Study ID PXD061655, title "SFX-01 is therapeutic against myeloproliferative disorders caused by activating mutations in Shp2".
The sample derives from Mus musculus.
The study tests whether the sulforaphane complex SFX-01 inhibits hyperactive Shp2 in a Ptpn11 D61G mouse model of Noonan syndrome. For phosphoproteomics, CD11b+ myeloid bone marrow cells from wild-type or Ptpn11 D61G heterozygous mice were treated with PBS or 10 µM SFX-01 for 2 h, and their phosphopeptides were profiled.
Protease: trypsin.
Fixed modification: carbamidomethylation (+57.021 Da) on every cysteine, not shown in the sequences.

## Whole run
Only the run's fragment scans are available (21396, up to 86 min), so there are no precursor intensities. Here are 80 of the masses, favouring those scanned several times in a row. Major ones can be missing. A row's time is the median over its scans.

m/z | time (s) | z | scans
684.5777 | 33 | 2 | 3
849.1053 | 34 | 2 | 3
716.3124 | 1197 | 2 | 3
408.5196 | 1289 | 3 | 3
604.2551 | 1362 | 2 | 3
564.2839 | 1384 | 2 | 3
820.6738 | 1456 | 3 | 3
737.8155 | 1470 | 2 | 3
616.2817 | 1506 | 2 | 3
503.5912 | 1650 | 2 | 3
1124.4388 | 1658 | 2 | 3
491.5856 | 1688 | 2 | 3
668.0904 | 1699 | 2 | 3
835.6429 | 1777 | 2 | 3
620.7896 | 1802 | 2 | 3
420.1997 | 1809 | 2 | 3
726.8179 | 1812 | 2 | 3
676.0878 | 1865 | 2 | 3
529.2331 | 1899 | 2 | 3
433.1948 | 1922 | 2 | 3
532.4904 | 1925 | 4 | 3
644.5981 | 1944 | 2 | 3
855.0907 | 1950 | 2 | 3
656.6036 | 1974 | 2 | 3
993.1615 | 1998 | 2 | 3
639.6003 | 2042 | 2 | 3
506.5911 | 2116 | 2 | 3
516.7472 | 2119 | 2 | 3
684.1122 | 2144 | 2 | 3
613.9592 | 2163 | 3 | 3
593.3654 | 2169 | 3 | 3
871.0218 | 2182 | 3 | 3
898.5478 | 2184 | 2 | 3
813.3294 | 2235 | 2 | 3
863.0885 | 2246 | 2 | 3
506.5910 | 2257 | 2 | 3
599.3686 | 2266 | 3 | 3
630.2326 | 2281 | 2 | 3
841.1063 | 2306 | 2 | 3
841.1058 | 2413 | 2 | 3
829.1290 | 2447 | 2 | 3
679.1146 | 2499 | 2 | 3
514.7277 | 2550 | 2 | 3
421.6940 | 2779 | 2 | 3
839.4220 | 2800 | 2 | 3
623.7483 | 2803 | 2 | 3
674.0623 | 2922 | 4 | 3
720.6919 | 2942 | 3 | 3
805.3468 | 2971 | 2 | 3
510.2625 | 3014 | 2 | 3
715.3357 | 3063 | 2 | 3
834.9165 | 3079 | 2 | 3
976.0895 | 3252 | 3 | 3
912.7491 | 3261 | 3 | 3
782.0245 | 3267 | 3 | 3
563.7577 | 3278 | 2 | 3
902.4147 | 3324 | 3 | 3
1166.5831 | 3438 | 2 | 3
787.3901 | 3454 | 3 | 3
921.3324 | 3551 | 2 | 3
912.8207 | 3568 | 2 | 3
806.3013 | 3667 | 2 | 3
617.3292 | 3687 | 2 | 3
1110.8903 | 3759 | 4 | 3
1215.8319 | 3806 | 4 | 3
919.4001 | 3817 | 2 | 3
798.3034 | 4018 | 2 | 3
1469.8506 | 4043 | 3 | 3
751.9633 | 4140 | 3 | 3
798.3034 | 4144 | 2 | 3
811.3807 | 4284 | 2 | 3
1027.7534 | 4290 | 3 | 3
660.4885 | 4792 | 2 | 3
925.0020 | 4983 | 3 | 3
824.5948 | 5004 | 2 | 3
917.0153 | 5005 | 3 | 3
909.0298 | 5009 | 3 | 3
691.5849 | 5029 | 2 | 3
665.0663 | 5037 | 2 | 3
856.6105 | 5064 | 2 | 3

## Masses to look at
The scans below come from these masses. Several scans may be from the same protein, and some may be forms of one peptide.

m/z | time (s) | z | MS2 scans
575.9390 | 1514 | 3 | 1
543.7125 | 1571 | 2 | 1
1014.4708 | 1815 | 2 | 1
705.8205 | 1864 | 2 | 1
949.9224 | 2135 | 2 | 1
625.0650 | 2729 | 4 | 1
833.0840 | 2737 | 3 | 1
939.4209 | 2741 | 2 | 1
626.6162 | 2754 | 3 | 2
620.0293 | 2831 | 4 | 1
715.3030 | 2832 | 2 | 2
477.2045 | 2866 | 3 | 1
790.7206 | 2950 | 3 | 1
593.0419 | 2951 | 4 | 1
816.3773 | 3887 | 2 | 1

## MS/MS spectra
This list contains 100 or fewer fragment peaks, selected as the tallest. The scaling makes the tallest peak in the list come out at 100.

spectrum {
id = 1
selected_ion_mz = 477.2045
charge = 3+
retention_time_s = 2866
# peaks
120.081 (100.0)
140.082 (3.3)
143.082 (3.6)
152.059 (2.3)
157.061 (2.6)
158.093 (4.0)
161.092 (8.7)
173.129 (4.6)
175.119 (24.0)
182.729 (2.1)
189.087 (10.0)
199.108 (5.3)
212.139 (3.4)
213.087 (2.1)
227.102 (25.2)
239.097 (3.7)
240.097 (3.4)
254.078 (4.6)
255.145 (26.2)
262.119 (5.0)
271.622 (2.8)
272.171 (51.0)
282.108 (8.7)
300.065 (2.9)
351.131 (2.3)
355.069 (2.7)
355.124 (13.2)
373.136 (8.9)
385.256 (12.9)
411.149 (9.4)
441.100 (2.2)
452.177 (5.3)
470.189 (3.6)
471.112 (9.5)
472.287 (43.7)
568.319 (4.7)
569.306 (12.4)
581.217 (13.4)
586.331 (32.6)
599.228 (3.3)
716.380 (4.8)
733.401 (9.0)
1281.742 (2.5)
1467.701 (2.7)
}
Sequence: TSS(+79.97)DPEFNSLPR
Reliability: 0.95
Ion assignments: immonium F 120.081 | y2 272.171 | y4 472.287 | y5 586.331 | y2-NH3 255.145 | internal-PE 227.102 | y1 175.119 | y3 385.256 | y5-NH3 569.306 | b2 189.087 | b4 471.112 | y6 733.401 | b4-H3PO4 373.136 | a2 161.092 | internal-PE-CO 199.108 | internal-FN 262.119 | y5-H2O 568.319 | y1-NH3 158.093 | b5-H3PO4 470.189 | b6-H3PO4 599.228 | internal-DP 213.087

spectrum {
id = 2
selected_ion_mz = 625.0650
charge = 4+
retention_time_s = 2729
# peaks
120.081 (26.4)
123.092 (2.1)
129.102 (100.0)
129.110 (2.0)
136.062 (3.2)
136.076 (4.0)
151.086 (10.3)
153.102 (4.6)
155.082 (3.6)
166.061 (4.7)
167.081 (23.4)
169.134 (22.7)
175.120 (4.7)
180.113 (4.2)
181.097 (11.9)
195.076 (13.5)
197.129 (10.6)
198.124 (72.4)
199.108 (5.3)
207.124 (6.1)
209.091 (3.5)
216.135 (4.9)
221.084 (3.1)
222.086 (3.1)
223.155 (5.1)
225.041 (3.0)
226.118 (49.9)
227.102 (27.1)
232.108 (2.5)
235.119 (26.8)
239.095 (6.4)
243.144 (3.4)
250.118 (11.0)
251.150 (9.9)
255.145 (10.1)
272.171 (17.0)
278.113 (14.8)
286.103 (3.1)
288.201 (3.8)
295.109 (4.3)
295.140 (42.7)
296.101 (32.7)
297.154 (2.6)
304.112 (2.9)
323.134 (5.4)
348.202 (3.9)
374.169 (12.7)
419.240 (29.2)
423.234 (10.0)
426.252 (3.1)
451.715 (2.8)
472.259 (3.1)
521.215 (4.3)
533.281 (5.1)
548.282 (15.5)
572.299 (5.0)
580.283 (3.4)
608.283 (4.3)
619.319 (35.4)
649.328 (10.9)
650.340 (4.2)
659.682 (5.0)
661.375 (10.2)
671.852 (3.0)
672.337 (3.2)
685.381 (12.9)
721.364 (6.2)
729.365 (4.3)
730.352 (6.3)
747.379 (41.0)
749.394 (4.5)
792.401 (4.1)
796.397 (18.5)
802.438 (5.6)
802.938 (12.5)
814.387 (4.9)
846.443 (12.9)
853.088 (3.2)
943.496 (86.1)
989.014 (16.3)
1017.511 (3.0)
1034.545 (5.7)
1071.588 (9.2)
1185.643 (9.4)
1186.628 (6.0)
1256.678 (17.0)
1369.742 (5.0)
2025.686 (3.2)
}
Sequence: KS(+79.97)PQPEFPHLANKPVQAEFPR
Reliability: 0.99
Ion assignments: y8 943.496 | b2-H3PO4 198.124 | internal-PQ 226.118 | y6 747.379 | y5 619.319 | b2 296.101 | y3 419.240 | internal-PE 227.102 | internal-PH 235.119 | immonium F 120.081 | internal-PV-CO 169.134 | b7-H3PO4 796.397 | y2 272.171 | y11 1256.678 | y17 2+ 989.014 | y4 548.282 | y12 2+ 685.381 | y7 846.443 | internal-PEF 374.169 | b6-H3PO4 649.328 | internal-PV 197.129 | internal-PHLANK 661.375 | y2-NH3 255.145 | b4-H3PO4 423.234 | internal-HL 251.150 | y10 1185.643 | y9 1071.588 | y6-NH3 730.352 | internal-PEFPHL 721.364 | internal-PH-CO 207.124 | y14 2+ 802.438 | internal-PE-CO 199.108 | internal-HL-CO 223.155 | internal-PHLAN 533.281 | y12 1369.742 | b10-H3PO4 2+ 572.299 | y17 3+ 659.682 | y1 175.120 | b4 521.215 | y6-H2O 729.365 | internal-PEFPH 608.283 | internal-PHL 348.202 | internal-PE-H2O 209.091 | internal-NK 243.144 | internal-PVQAEF 672.337 | y8 2+ 472.259

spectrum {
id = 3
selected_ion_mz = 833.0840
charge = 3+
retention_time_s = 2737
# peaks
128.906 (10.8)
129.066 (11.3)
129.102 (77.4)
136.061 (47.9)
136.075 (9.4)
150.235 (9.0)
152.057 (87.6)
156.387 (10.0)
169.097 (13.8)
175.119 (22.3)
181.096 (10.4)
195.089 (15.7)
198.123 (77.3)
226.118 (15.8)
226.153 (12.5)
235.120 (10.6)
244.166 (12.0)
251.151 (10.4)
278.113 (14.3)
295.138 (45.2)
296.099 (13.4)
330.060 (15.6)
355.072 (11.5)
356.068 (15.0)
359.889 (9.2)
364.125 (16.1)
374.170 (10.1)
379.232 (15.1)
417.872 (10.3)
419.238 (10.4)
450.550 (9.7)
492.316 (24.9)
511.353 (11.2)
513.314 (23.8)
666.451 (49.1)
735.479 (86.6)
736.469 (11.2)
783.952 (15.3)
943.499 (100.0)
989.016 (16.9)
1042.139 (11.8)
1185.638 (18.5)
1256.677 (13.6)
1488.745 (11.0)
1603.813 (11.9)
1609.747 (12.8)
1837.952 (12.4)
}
The same neutral mass as scan 2, in a different charge state and at about the same time. The peaks in common include that scan's b2, y1, y3, y8, y10, y11 and y17 2+.
Sequence: KS(+79.97)PQPEFPHLANKPVQAEFPR
Reliability: 0.90
Ion assignments: y8 943.499 | b2-H3PO4 198.123 | y1 175.119 | y10 1185.638 | y17 2+ 989.016 | y11 1256.677 | b2 296.099 | y3 419.238 | internal-PEF 374.170

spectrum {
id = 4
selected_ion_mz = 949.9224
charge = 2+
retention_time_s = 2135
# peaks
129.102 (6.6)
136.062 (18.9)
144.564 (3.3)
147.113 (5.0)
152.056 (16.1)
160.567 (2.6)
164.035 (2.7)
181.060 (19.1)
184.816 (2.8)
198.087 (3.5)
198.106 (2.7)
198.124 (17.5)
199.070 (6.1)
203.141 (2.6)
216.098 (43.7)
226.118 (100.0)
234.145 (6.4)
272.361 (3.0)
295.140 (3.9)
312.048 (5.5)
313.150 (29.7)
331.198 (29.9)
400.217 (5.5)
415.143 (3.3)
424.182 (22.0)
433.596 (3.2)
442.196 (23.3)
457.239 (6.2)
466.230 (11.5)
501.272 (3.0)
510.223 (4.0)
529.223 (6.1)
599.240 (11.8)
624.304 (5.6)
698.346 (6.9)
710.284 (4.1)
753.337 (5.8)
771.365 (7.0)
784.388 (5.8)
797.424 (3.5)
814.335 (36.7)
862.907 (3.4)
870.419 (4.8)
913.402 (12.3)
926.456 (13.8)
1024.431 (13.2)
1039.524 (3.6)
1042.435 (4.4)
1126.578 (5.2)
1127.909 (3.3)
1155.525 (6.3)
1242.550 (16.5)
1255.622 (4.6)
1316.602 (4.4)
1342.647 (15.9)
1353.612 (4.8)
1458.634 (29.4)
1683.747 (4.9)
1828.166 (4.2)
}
Sequence: SQPQSESIEVSQTS(+79.97)PSK
Reliability: 0.95
Ion assignments: internal-QP 226.118 | b2 216.098 | y7 814.335 | y3 331.198 | b3 313.150 | y13 1458.634 | internal-PQSE 442.196 | b4-NH3 424.182 | internal-QP-CO 198.124 | y11 1242.550 | y9-H2O 1024.431 | y8 913.402 | y5 599.240 | y1-H2O 129.102 | y2 234.145 | y10 1155.525 | b2-NH3 199.070 | internal-PQSES 529.223 | y4-H3PO4 400.217 | y1 147.113 | y15 1683.747 | y9 1042.435 | b3-H2O 295.140 | b2-H2O 198.087

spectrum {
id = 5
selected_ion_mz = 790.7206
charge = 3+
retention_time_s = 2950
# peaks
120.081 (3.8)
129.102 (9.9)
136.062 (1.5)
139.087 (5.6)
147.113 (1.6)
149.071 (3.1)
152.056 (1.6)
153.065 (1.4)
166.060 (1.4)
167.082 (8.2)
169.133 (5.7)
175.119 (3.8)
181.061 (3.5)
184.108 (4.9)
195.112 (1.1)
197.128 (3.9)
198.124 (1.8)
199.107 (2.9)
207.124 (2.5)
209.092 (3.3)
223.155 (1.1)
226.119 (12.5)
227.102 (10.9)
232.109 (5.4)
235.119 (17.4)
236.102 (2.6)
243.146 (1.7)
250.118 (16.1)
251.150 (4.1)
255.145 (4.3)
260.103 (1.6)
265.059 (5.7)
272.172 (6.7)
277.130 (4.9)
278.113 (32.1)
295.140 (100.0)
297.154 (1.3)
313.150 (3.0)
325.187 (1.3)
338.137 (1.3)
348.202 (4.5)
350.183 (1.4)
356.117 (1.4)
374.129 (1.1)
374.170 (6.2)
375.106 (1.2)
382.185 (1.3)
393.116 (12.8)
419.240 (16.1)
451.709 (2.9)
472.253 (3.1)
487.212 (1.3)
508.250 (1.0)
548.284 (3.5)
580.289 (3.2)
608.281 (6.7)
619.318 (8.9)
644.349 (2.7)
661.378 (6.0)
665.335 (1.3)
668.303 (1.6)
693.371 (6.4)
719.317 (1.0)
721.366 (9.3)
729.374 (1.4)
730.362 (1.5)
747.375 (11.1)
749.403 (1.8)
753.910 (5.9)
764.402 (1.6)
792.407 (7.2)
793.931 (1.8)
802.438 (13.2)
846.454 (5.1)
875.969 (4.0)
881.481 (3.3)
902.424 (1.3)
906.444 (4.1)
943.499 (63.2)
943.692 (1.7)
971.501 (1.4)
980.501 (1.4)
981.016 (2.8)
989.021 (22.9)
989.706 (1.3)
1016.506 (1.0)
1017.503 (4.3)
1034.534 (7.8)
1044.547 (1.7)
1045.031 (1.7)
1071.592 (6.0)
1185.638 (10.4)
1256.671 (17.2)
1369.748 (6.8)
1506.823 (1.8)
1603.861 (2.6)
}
Sequence: S(+79.97)PQPEFPHLANKPVQAEFPR as its M+1 isotope
Reliability: 0.99
Ion assignments: b3-H3PO4 295.140 | y8 943.499 | y17 2+ 989.021 | internal-PH 235.119 | y11 1256.671 | y3 419.240 | y14 2+ 802.438 | b3 393.116 | internal-PQ 226.119 | y6 747.375 | internal-PE 227.102 | y10 1185.638 | internal-PEFPHL 721.366 | y5 619.318 | b2-H3PO4 167.082 | y12 1369.748 | y2 272.172 | internal-PEFPH 608.281 | internal-PEF 374.170 | internal-PHLANK 661.378 | y9 1071.592 | y13 2+ 753.910 | b2 265.059 | internal-PV-CO 169.133 | y7 846.454 | internal-PHL 348.202 | y2-NH3 255.145 | internal-HL 251.150 | y15 2+ 875.969 | internal-PV 197.128 | immonium F 120.081 | y1 175.119 | y4 548.284 | internal-PE-H2O 209.092 | y8 2+ 472.253 | b8-H3PO4 2+ 451.709 | internal-PE-CO 199.107 | y14 1603.861 | internal-PH-CO 207.124 | y14-NH3 2+ 793.931 | y13 1506.823 | internal-PQ-CO 198.124 | y18-NH3 2+ 1044.547 | internal-NK 243.146 | b6-H3PO4 668.303 | y17-NH3 2+ 980.501 | y6-H2O 729.374 | internal-FPH 382.185 | b8-H3PO4 902.424 | internal-PVQ 325.187 | b3-H2O 375.106 | internal-HL-CO 223.155 | b9-H3PO4 2+ 508.250

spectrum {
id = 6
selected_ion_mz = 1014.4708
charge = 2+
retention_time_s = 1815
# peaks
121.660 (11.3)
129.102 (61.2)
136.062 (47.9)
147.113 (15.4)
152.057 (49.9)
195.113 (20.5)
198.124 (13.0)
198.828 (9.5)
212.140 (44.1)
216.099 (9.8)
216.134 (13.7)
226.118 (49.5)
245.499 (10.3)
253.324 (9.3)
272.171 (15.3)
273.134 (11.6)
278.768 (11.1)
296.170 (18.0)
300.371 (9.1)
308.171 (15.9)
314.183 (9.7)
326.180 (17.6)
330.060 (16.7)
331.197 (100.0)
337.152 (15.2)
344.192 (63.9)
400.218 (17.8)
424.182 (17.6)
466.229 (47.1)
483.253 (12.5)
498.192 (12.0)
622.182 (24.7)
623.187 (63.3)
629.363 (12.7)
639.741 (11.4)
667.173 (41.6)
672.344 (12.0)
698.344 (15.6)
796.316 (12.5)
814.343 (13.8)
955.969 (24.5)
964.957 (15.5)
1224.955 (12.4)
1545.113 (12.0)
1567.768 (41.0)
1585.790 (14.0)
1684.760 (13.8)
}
Sequence: KSQPQSESIEVSQTS(+79.97)PSK as its M+1 isotope
Reliability: 0.85
Ion assignments: y3 331.197 | b3 344.192 | y1-H2O 129.102 | y4-H3PO4 400.218 | b3-H2O 326.180 | y1 147.113 | b2 216.134 | b2-H2O 198.124 | y7-H2O 796.316 | y4 498.192

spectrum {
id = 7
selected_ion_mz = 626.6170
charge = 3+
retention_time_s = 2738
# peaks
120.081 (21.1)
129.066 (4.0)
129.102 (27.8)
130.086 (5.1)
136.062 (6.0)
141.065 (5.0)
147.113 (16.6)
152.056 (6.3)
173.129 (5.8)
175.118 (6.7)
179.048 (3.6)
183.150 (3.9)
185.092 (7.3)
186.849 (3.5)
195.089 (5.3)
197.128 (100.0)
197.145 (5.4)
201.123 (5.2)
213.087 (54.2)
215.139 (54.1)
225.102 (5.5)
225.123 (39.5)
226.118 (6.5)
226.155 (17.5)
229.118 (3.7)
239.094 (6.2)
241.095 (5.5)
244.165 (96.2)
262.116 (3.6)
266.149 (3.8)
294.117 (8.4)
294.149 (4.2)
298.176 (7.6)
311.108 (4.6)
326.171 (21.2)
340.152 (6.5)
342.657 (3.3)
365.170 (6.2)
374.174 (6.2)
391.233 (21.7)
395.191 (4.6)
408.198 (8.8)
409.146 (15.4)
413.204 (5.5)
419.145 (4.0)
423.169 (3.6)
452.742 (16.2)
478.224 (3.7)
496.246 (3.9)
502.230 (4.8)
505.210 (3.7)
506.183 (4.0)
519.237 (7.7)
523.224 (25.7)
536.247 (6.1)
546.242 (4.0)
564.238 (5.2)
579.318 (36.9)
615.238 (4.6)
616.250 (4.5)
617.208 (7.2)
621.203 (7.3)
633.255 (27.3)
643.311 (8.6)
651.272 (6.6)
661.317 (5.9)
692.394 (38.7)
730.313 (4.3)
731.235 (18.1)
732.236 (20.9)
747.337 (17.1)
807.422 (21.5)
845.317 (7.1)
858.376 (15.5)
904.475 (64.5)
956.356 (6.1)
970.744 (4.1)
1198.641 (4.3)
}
Sequence: ELDSHS(+79.97)PQPDISTFPK
Reliability: 0.75
Lower-ranked matches: ELDS(+79.97)HSPQPDISTFPK - 0.25
The fragments leave the site open.
Ion assignments for the leading candidate: y2 244.165 | y8 904.475 | internal-PD 213.087 | a2 215.139 | b2-H2O 225.123 | y6 692.394 | y5 579.318 | y1-H2O 129.102 | y3 391.233 | y7 807.422 | internal-PDI 326.171 | immonium F 120.081 | b6-H2O 731.235 | y2-H2O 226.155 | y1 147.113 | y8 2+ 452.742 | internal-PD-CO 185.092 | b6-H3PO4 651.272 | internal-PQ 226.118 | b3-H2O 340.152 | b8-H2O 956.356 | internal-PDISTF 661.317 | internal-IS-CO 173.129 | internal-PDIS 413.204 | internal-IS 201.123 | b5-H2O 564.238 | y1-NH3 130.086 | internal-LD 229.118

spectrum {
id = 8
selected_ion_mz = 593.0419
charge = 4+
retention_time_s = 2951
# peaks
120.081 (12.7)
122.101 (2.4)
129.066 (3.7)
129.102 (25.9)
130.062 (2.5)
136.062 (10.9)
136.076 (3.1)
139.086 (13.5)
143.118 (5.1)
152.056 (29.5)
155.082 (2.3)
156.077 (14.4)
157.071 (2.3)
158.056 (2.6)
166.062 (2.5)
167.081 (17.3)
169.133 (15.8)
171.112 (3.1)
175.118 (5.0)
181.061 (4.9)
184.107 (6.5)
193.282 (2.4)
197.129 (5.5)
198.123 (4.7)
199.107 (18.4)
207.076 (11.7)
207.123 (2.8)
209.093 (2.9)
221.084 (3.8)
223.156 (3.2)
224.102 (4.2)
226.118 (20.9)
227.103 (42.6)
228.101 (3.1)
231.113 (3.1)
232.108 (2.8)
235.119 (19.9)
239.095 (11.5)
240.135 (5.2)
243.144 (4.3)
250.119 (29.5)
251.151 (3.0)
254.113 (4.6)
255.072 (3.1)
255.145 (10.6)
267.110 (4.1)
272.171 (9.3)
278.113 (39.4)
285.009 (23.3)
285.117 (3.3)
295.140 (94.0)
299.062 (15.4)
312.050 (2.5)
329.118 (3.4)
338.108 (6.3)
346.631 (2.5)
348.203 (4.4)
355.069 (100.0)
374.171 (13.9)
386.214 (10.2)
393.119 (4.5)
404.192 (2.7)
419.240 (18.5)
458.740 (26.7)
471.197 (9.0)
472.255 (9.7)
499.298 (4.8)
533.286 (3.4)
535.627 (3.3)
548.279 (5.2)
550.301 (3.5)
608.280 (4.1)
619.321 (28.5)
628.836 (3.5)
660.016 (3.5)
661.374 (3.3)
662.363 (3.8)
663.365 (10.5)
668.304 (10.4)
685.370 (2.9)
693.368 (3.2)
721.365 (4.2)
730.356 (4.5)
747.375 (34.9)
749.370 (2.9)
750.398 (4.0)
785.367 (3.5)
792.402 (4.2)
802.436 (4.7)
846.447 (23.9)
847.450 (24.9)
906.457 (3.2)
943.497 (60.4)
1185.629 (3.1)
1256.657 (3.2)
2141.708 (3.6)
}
Compared with scan 3, the neutral mass is about 128.09 Da lighter. Recurring here: scan 3's y1, y3, y8, y10 and y11.
Sequence: S(+79.97)PQPEFPHLANKPVQAEFPR
Reliability: 0.99
Ion assignments: b3-H3PO4 295.140 | y8 943.497 | y6 747.375 | y5 619.321 | y7 isotope 847.450 | y7 846.447 | y3 419.240 | b2-H3PO4 167.081 | internal-PEF 374.171 | immonium F 120.081 | y2-NH3 255.145 | b6-H3PO4 668.304 | y8 2+ 472.255 | y2 272.171 | y4 548.279 | y1 175.118 | y14 2+ 802.436 | y6-NH3 730.356 | b3 393.119 | internal-PHL 348.203 | internal-PEFPHL 721.365 | internal-PEFPH 608.280 | y11 2+ 628.836 | internal-PHLANK 661.374 | y11 1256.657 | y10 1185.629 | y12 2+ 685.370

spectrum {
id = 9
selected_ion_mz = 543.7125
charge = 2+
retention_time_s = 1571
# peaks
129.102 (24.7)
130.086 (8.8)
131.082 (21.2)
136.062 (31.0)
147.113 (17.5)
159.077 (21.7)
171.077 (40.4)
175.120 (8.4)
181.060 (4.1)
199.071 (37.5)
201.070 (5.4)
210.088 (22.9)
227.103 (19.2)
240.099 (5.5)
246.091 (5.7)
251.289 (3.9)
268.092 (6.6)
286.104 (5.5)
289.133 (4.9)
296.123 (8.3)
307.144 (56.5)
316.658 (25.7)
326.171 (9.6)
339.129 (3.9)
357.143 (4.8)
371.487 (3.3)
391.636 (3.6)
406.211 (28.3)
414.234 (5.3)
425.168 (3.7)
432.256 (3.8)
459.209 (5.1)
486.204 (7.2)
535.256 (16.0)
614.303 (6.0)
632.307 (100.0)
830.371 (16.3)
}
Sequence: ASS(+79.97)EPEVCK
Reliability: 0.98
Ion assignments: y5 632.307 | y2 307.144 | y3 406.211 | y5 2+ 316.658 | y1-H2O 129.102 | b2 159.077 | a2 131.082 | internal-EP 227.103 | y1 147.113 | y7-H3PO4 830.371 | y4 535.256 | internal-PEV 326.171 | y1-NH3 130.086 | internal-PEVC 486.204 | y5-H2O 614.303 | y8-H3PO4 2+ 459.209 | y2-H2O 289.133 | b4-H3PO4 357.143

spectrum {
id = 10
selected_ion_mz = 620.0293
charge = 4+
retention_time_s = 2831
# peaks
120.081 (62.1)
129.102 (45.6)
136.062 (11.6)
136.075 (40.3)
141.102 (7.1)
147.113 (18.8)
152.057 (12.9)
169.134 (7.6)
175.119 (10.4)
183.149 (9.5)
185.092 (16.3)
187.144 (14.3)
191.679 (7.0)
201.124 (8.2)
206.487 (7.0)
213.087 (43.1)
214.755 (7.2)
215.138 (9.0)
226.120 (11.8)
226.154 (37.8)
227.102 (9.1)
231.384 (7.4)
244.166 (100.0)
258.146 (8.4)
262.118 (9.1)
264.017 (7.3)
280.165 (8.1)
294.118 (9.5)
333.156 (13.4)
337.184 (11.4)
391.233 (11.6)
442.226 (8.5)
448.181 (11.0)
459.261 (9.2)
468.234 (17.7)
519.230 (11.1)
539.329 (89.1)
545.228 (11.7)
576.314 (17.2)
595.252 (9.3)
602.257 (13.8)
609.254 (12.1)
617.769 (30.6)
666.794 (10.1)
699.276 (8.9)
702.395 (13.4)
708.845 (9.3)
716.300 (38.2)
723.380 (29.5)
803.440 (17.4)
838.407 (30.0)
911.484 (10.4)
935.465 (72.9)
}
Sequence: KPESCNPQSHS(+79.97)PLPDFNAFPK
Reliability: 0.75
Lower-ranked matches: KPESCNPQS(+79.97)HSPLPDFNAFPK - 0.25
The fragments leave the site open.
Ion assignments for the leading candidate: y2 244.166 | y8 935.465 | immonium F 120.081 | y1-H2O 129.102 | internal-PD 213.087 | b6 716.300 | b2 226.154 | b11-H3PO4 2+ 617.769 | y7 838.407 | y6 723.380 | y1 147.113 | y8 2+ 468.234 | y5 576.314 | internal-PD-CO 185.092 | b5 602.257 | internal-FNA 333.156 | internal-PQ 226.120 | y3 391.233 | b3-H2O 337.184 | internal-DFNA 448.181 | internal-FN 262.118 | internal-PE 227.102 | b6-NH3 699.276 | b4 442.226

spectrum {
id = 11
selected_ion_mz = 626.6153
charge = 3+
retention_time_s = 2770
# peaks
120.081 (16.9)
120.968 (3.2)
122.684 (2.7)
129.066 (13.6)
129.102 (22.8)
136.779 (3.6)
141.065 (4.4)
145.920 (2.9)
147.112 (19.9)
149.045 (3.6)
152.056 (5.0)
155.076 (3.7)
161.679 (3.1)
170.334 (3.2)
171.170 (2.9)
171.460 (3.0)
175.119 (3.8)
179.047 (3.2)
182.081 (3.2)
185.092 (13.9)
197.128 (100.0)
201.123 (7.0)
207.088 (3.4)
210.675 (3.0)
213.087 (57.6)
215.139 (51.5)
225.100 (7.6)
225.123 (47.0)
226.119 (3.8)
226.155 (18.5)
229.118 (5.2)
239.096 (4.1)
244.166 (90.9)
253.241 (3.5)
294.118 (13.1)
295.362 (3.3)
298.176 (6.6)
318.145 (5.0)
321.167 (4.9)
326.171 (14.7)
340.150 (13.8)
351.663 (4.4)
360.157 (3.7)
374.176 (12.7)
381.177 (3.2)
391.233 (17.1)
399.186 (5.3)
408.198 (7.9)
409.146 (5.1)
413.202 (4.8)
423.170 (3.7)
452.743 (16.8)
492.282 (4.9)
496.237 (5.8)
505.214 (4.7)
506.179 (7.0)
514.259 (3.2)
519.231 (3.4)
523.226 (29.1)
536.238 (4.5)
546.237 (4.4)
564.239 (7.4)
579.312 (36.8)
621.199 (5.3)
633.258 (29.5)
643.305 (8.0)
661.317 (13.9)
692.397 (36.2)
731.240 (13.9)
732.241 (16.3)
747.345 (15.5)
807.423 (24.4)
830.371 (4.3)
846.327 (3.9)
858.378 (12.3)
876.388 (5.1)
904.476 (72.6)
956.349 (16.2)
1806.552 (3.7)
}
Sequence: ELDSHS(+79.97)PQPDISTFPK
Reliability: 0.85
Lower-ranked matches: ELDS(+79.97)HSPQPDISTFPK - 0.15
The fragments leave the site open.
Ion assignments for the leading candidate: y2 244.166 | y8 904.476 | internal-PD 213.087 | a2 215.139 | b2-H2O 225.123 | y5 579.312 | y6 692.397 | y7 807.423 | y1-H2O 129.102 | y1 147.112 | y2-H2O 226.155 | y3 391.233 | immonium F 120.081 | y8 2+ 452.743 | b8-H2O 956.349 | internal-PDI 326.171 | b6-H2O 731.240 | internal-PDISTF 661.317 | internal-PD-CO 185.092 | b3-H2O 340.150 | internal-SH 225.100 | b5-H2O 564.239 | internal-IS 201.123 | internal-LD 229.118 | b8-H3PO4 876.388 | y4 492.282 | internal-PDIS 413.202 | internal-PQ 226.119 | internal-SH-H2O 207.088

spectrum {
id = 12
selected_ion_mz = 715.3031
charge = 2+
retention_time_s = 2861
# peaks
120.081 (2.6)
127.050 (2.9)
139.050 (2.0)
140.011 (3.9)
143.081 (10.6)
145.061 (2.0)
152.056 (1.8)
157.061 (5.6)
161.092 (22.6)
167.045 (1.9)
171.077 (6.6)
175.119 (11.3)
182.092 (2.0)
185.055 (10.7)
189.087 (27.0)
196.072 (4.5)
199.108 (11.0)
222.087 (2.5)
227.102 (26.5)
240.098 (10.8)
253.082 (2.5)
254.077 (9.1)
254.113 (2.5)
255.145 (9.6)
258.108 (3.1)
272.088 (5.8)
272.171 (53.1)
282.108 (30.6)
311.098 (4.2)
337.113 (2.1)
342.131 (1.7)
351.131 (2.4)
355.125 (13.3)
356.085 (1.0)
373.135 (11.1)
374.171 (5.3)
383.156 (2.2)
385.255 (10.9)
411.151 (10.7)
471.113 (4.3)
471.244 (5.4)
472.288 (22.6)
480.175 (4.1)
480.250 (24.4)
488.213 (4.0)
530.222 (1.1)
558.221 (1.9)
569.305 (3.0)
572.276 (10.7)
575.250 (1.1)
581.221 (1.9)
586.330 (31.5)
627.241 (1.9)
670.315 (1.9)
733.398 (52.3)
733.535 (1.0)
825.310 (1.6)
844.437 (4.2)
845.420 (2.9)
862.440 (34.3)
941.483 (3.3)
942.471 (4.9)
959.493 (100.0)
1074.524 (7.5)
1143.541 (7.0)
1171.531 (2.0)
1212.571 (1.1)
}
The same neutral mass as scan 1, at another charge and at about the same time. Shared peaks include that scan's b2, b4, y1, y2, y3, y4, y5 and y6.
Sequence: TSS(+79.97)DPEFNSLPR
Reliability: 0.98
Ion assignments: y8 959.493 | y2 272.171 | y6 733.398 | y7 862.440 | y5 586.330 | b2 189.087 | internal-PE 227.102 | y8 2+ 480.250 | y4 472.288 | a2 161.092 | y1 175.119 | b4-H3PO4 373.135 | internal-PE-CO 199.108 | y3 385.255 | y10-H3PO4 2+ 572.276 | y2-NH3 255.145 | y9 1074.524 | y10-H3PO4 1143.541 | b2-H2O 171.077 | y8-H2O 2+ 471.244 | internal-PEF 374.171 | y8-NH3 942.471 | b4 471.113 | y7-H2O 844.437 | internal-PEFN 488.213 | y8-H2O 941.483 | b3-H3PO4 258.108 | y5-NH3 569.305 | y7-NH3 845.420 | immonium F 120.081 | internal-DPE 342.131 | internal-PEFNS 575.250 | b3 356.085

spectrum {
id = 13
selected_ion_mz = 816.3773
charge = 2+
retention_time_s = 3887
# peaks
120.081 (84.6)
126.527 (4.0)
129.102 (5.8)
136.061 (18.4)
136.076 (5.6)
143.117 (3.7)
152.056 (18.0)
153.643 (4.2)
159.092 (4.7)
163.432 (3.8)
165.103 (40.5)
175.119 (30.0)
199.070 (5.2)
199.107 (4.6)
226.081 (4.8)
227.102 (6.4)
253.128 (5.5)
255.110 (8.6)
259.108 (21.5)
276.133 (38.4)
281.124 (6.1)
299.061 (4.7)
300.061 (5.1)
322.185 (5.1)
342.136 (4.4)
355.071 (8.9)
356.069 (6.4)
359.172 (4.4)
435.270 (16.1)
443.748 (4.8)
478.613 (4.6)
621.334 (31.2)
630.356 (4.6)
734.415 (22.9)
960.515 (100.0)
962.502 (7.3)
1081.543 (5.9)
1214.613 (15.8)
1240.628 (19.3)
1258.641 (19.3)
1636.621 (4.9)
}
Sequence: FQTS(+79.97)QPELGELFR
Reliability: 0.50
Lower-ranked matches: FQT(+79.97)SQPELGELFR - 0.50
The fragments leave the site open.
Ion assignments for the leading candidate: y8 960.515 | immonium F 120.081 | b2 276.133 | y5 621.334 | y1 175.119 | y6 734.415 | b2-NH3 259.108 | y11-H3PO4 1258.641 | y3 435.270 | internal-PE 227.102 | y2 322.185 | internal-PE-CO 199.107 | b3-H2O 359.172

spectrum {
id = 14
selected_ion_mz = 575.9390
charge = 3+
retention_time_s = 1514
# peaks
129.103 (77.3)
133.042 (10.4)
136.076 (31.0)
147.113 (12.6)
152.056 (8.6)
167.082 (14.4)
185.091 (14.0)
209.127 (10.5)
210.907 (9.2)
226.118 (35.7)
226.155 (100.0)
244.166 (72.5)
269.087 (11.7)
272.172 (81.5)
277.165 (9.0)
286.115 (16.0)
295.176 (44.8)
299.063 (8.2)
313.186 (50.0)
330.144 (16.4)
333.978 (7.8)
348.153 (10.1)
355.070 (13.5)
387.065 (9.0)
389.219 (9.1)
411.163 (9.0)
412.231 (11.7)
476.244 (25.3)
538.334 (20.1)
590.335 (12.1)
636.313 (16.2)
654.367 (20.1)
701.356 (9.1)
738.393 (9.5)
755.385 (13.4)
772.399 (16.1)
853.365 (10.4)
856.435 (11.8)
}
Sequence: KPSYPQATGCPKS(+79.97)PK
Reliability: 0.99
Ion assignments: b2 226.155 | y1-H2O 129.103 | y2 244.166 | b3 313.186 | b3-H2O 295.176 | internal-PQ 226.118 | immonium Y 136.076 | b4 476.244 | y5-H3PO4 538.334 | internal-PSY-H2O 330.144 | y5 636.313 | b7 772.399 | internal-PS-H2O 167.082 | internal-PS 185.091 | y1 147.113 | b2-NH3 209.127 | immonium C(cam) 133.042 | y7 853.365 | internal-PSY 348.153 | b6 701.356 | y3 411.163

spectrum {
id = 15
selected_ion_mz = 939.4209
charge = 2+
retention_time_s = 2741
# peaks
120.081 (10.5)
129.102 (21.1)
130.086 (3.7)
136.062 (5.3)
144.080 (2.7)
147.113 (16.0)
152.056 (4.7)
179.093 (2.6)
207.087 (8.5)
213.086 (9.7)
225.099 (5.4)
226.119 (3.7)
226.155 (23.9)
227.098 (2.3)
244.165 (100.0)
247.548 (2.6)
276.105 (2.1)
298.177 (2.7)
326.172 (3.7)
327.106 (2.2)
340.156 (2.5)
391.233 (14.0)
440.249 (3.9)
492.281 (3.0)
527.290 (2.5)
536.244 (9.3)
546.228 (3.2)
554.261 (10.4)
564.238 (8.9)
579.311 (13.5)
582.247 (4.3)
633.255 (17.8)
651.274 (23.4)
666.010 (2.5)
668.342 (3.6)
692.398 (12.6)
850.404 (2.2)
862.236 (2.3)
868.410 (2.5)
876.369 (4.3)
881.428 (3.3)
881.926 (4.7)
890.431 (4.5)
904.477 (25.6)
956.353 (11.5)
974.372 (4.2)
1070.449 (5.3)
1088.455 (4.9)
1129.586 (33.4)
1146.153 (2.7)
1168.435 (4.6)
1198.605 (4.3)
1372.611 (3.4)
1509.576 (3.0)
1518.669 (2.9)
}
Same neutral mass as scan 11, in a different charge state and at about the same time. Shared peaks include scan 11's y1, y2, y3, y4, y5, y6 and y8.
Sequence: ELDSHS(+79.97)PQPDISTFPK
Reliability: 0.99
Ion assignments: y2 244.165 | y10 1129.586 | y8 904.477 | y2-H2O 226.155 | b6-H3PO4 651.274 | y1-H2O 129.102 | y1 147.113 | y3 391.233 | y5 579.311 | y6 692.398 | b8-H2O 956.353 | immonium F 120.081 | internal-PD 213.086 | b5-H2O 564.238 | internal-SH-H2O 207.087 | internal-SH 225.099 | b10-H3PO4 1088.455 | b10-H2O 1168.435 | prec-H3PO4 2+ 890.431 | y11-H3PO4 1198.605 | b5 582.247 | internal-PDI 326.172 | y1-NH3 130.086 | internal-PQ 226.119 | y12-H3PO4 2+ 668.342 | y4 492.281

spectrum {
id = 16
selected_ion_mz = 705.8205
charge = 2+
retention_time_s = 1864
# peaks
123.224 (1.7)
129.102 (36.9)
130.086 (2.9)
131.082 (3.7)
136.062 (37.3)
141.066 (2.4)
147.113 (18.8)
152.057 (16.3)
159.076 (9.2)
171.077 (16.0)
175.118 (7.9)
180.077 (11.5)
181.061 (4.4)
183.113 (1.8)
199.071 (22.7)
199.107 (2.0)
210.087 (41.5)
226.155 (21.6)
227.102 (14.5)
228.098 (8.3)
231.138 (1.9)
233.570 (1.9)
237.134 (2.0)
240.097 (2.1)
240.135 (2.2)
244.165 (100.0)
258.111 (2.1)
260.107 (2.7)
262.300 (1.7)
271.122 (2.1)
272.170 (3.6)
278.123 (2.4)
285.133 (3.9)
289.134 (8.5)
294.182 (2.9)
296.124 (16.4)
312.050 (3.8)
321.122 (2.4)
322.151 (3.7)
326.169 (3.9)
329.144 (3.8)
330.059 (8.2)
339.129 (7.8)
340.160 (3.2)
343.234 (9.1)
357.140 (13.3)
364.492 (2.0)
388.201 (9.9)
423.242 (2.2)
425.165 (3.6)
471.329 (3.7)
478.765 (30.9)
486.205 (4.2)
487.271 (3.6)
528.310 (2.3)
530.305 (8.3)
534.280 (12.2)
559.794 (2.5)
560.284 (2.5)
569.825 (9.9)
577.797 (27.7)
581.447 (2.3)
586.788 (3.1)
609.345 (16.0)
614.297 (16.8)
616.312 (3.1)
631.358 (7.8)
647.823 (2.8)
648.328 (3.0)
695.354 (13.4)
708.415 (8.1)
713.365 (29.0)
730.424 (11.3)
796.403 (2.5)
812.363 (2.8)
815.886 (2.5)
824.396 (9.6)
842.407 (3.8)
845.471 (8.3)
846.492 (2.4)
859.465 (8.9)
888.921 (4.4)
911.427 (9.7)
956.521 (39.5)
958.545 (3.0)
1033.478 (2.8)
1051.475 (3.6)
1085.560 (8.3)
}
Relative to scan 9, this peptide measures about 324.22 Da heavier. Recurring here: scan 9's b2 and y1. Shifted by that mass, divided by the ion's charge: scan 9's y2 to 631.358 (y5 here), y3 to 730.424 (y6 here), y4 to 859.465 (y7 here), y5 to 956.521 (y8 here), y5 2+ to 478.765 (y8 2+ here).
Sequence: ASS(+79.97)EPEVCKVPK
Reliability: 0.98
Ion assignments: y2 244.165 | y8 956.521 | y1-H2O 129.102 | y8 2+ 478.765 | internal-PEVCKV 713.365 | y10-H3PO4 2+ 577.797 | y2-H2O 226.155 | y1 147.113 | internal-PEVCK 614.297 | b4-H3PO4 357.140 | y9-H2O 2+ 534.280 | y6 730.424 | internal-VCK 388.201 | b2 159.076 | y3 343.234 | y7 859.465 | b3-H3PO4 228.098 | y9 1085.560 | y5 631.358 | internal-PEVC 486.205 | internal-PEV 326.169 | y4 471.329 | a2 131.082 | internal-VCKV 487.271 | y1-NH3 130.086 | b2-H2O 141.066

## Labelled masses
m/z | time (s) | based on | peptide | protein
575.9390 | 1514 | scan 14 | KPSYPQATGCPKS(+79.97)PK | Pram1
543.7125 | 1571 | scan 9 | ASS(+79.97)EPEVCK | Pram1
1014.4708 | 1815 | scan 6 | KSQPQSESIEVSQTS(+79.97)PSK as its M+1 isotope | Pram1
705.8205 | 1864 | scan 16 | ASS(+79.97)EPEVCKVPK | Pram1
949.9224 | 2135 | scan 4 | SQPQSESIEVSQTS(+79.97)PSK | Pram1
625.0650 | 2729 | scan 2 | KS(+79.97)PQPEFPHLANKPVQAEFPR | Pram1
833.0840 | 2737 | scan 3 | KS(+79.97)PQPEFPHLANKPVQAEFPR | Pram1
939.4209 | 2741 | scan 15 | ELDSHS(+79.97)PQPDISTFPK | Pram1
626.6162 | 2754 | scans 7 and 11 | ELDSHS(+79.97)PQPDISTFPK (site uncertain) | Pram1
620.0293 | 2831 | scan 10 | KPESCNPQSHS(+79.97)PLPDFNAFPK (site uncertain) | Pram1
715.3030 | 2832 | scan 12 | TSS(+79.97)DPEFNSLPR | Pram1
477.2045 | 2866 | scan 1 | TSS(+79.97)DPEFNSLPR | Pram1
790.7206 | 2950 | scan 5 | S(+79.97)PQPEFPHLANKPVQAEFPR as its M+1 isotope | Pram1
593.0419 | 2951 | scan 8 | S(+79.97)PQPEFPHLANKPVQAEFPR | Pram1
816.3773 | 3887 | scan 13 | FQTS(+79.97)QPELGELFR (site uncertain) | Pram1

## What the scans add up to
- Scans 1, 2, 3, 4, 5, 6, 7, 8, 9, 10, 11, 12, 13, 14, 15 and 16: 11 peptides of PML-RARA-regulated adapter molecule 1 (Pram1, Q6BCL1). These scans cover residues 14-26, 84-104, 225-242, 247-262, 269-283, 297-317, 330-341 and 366-377 of its 675 residues.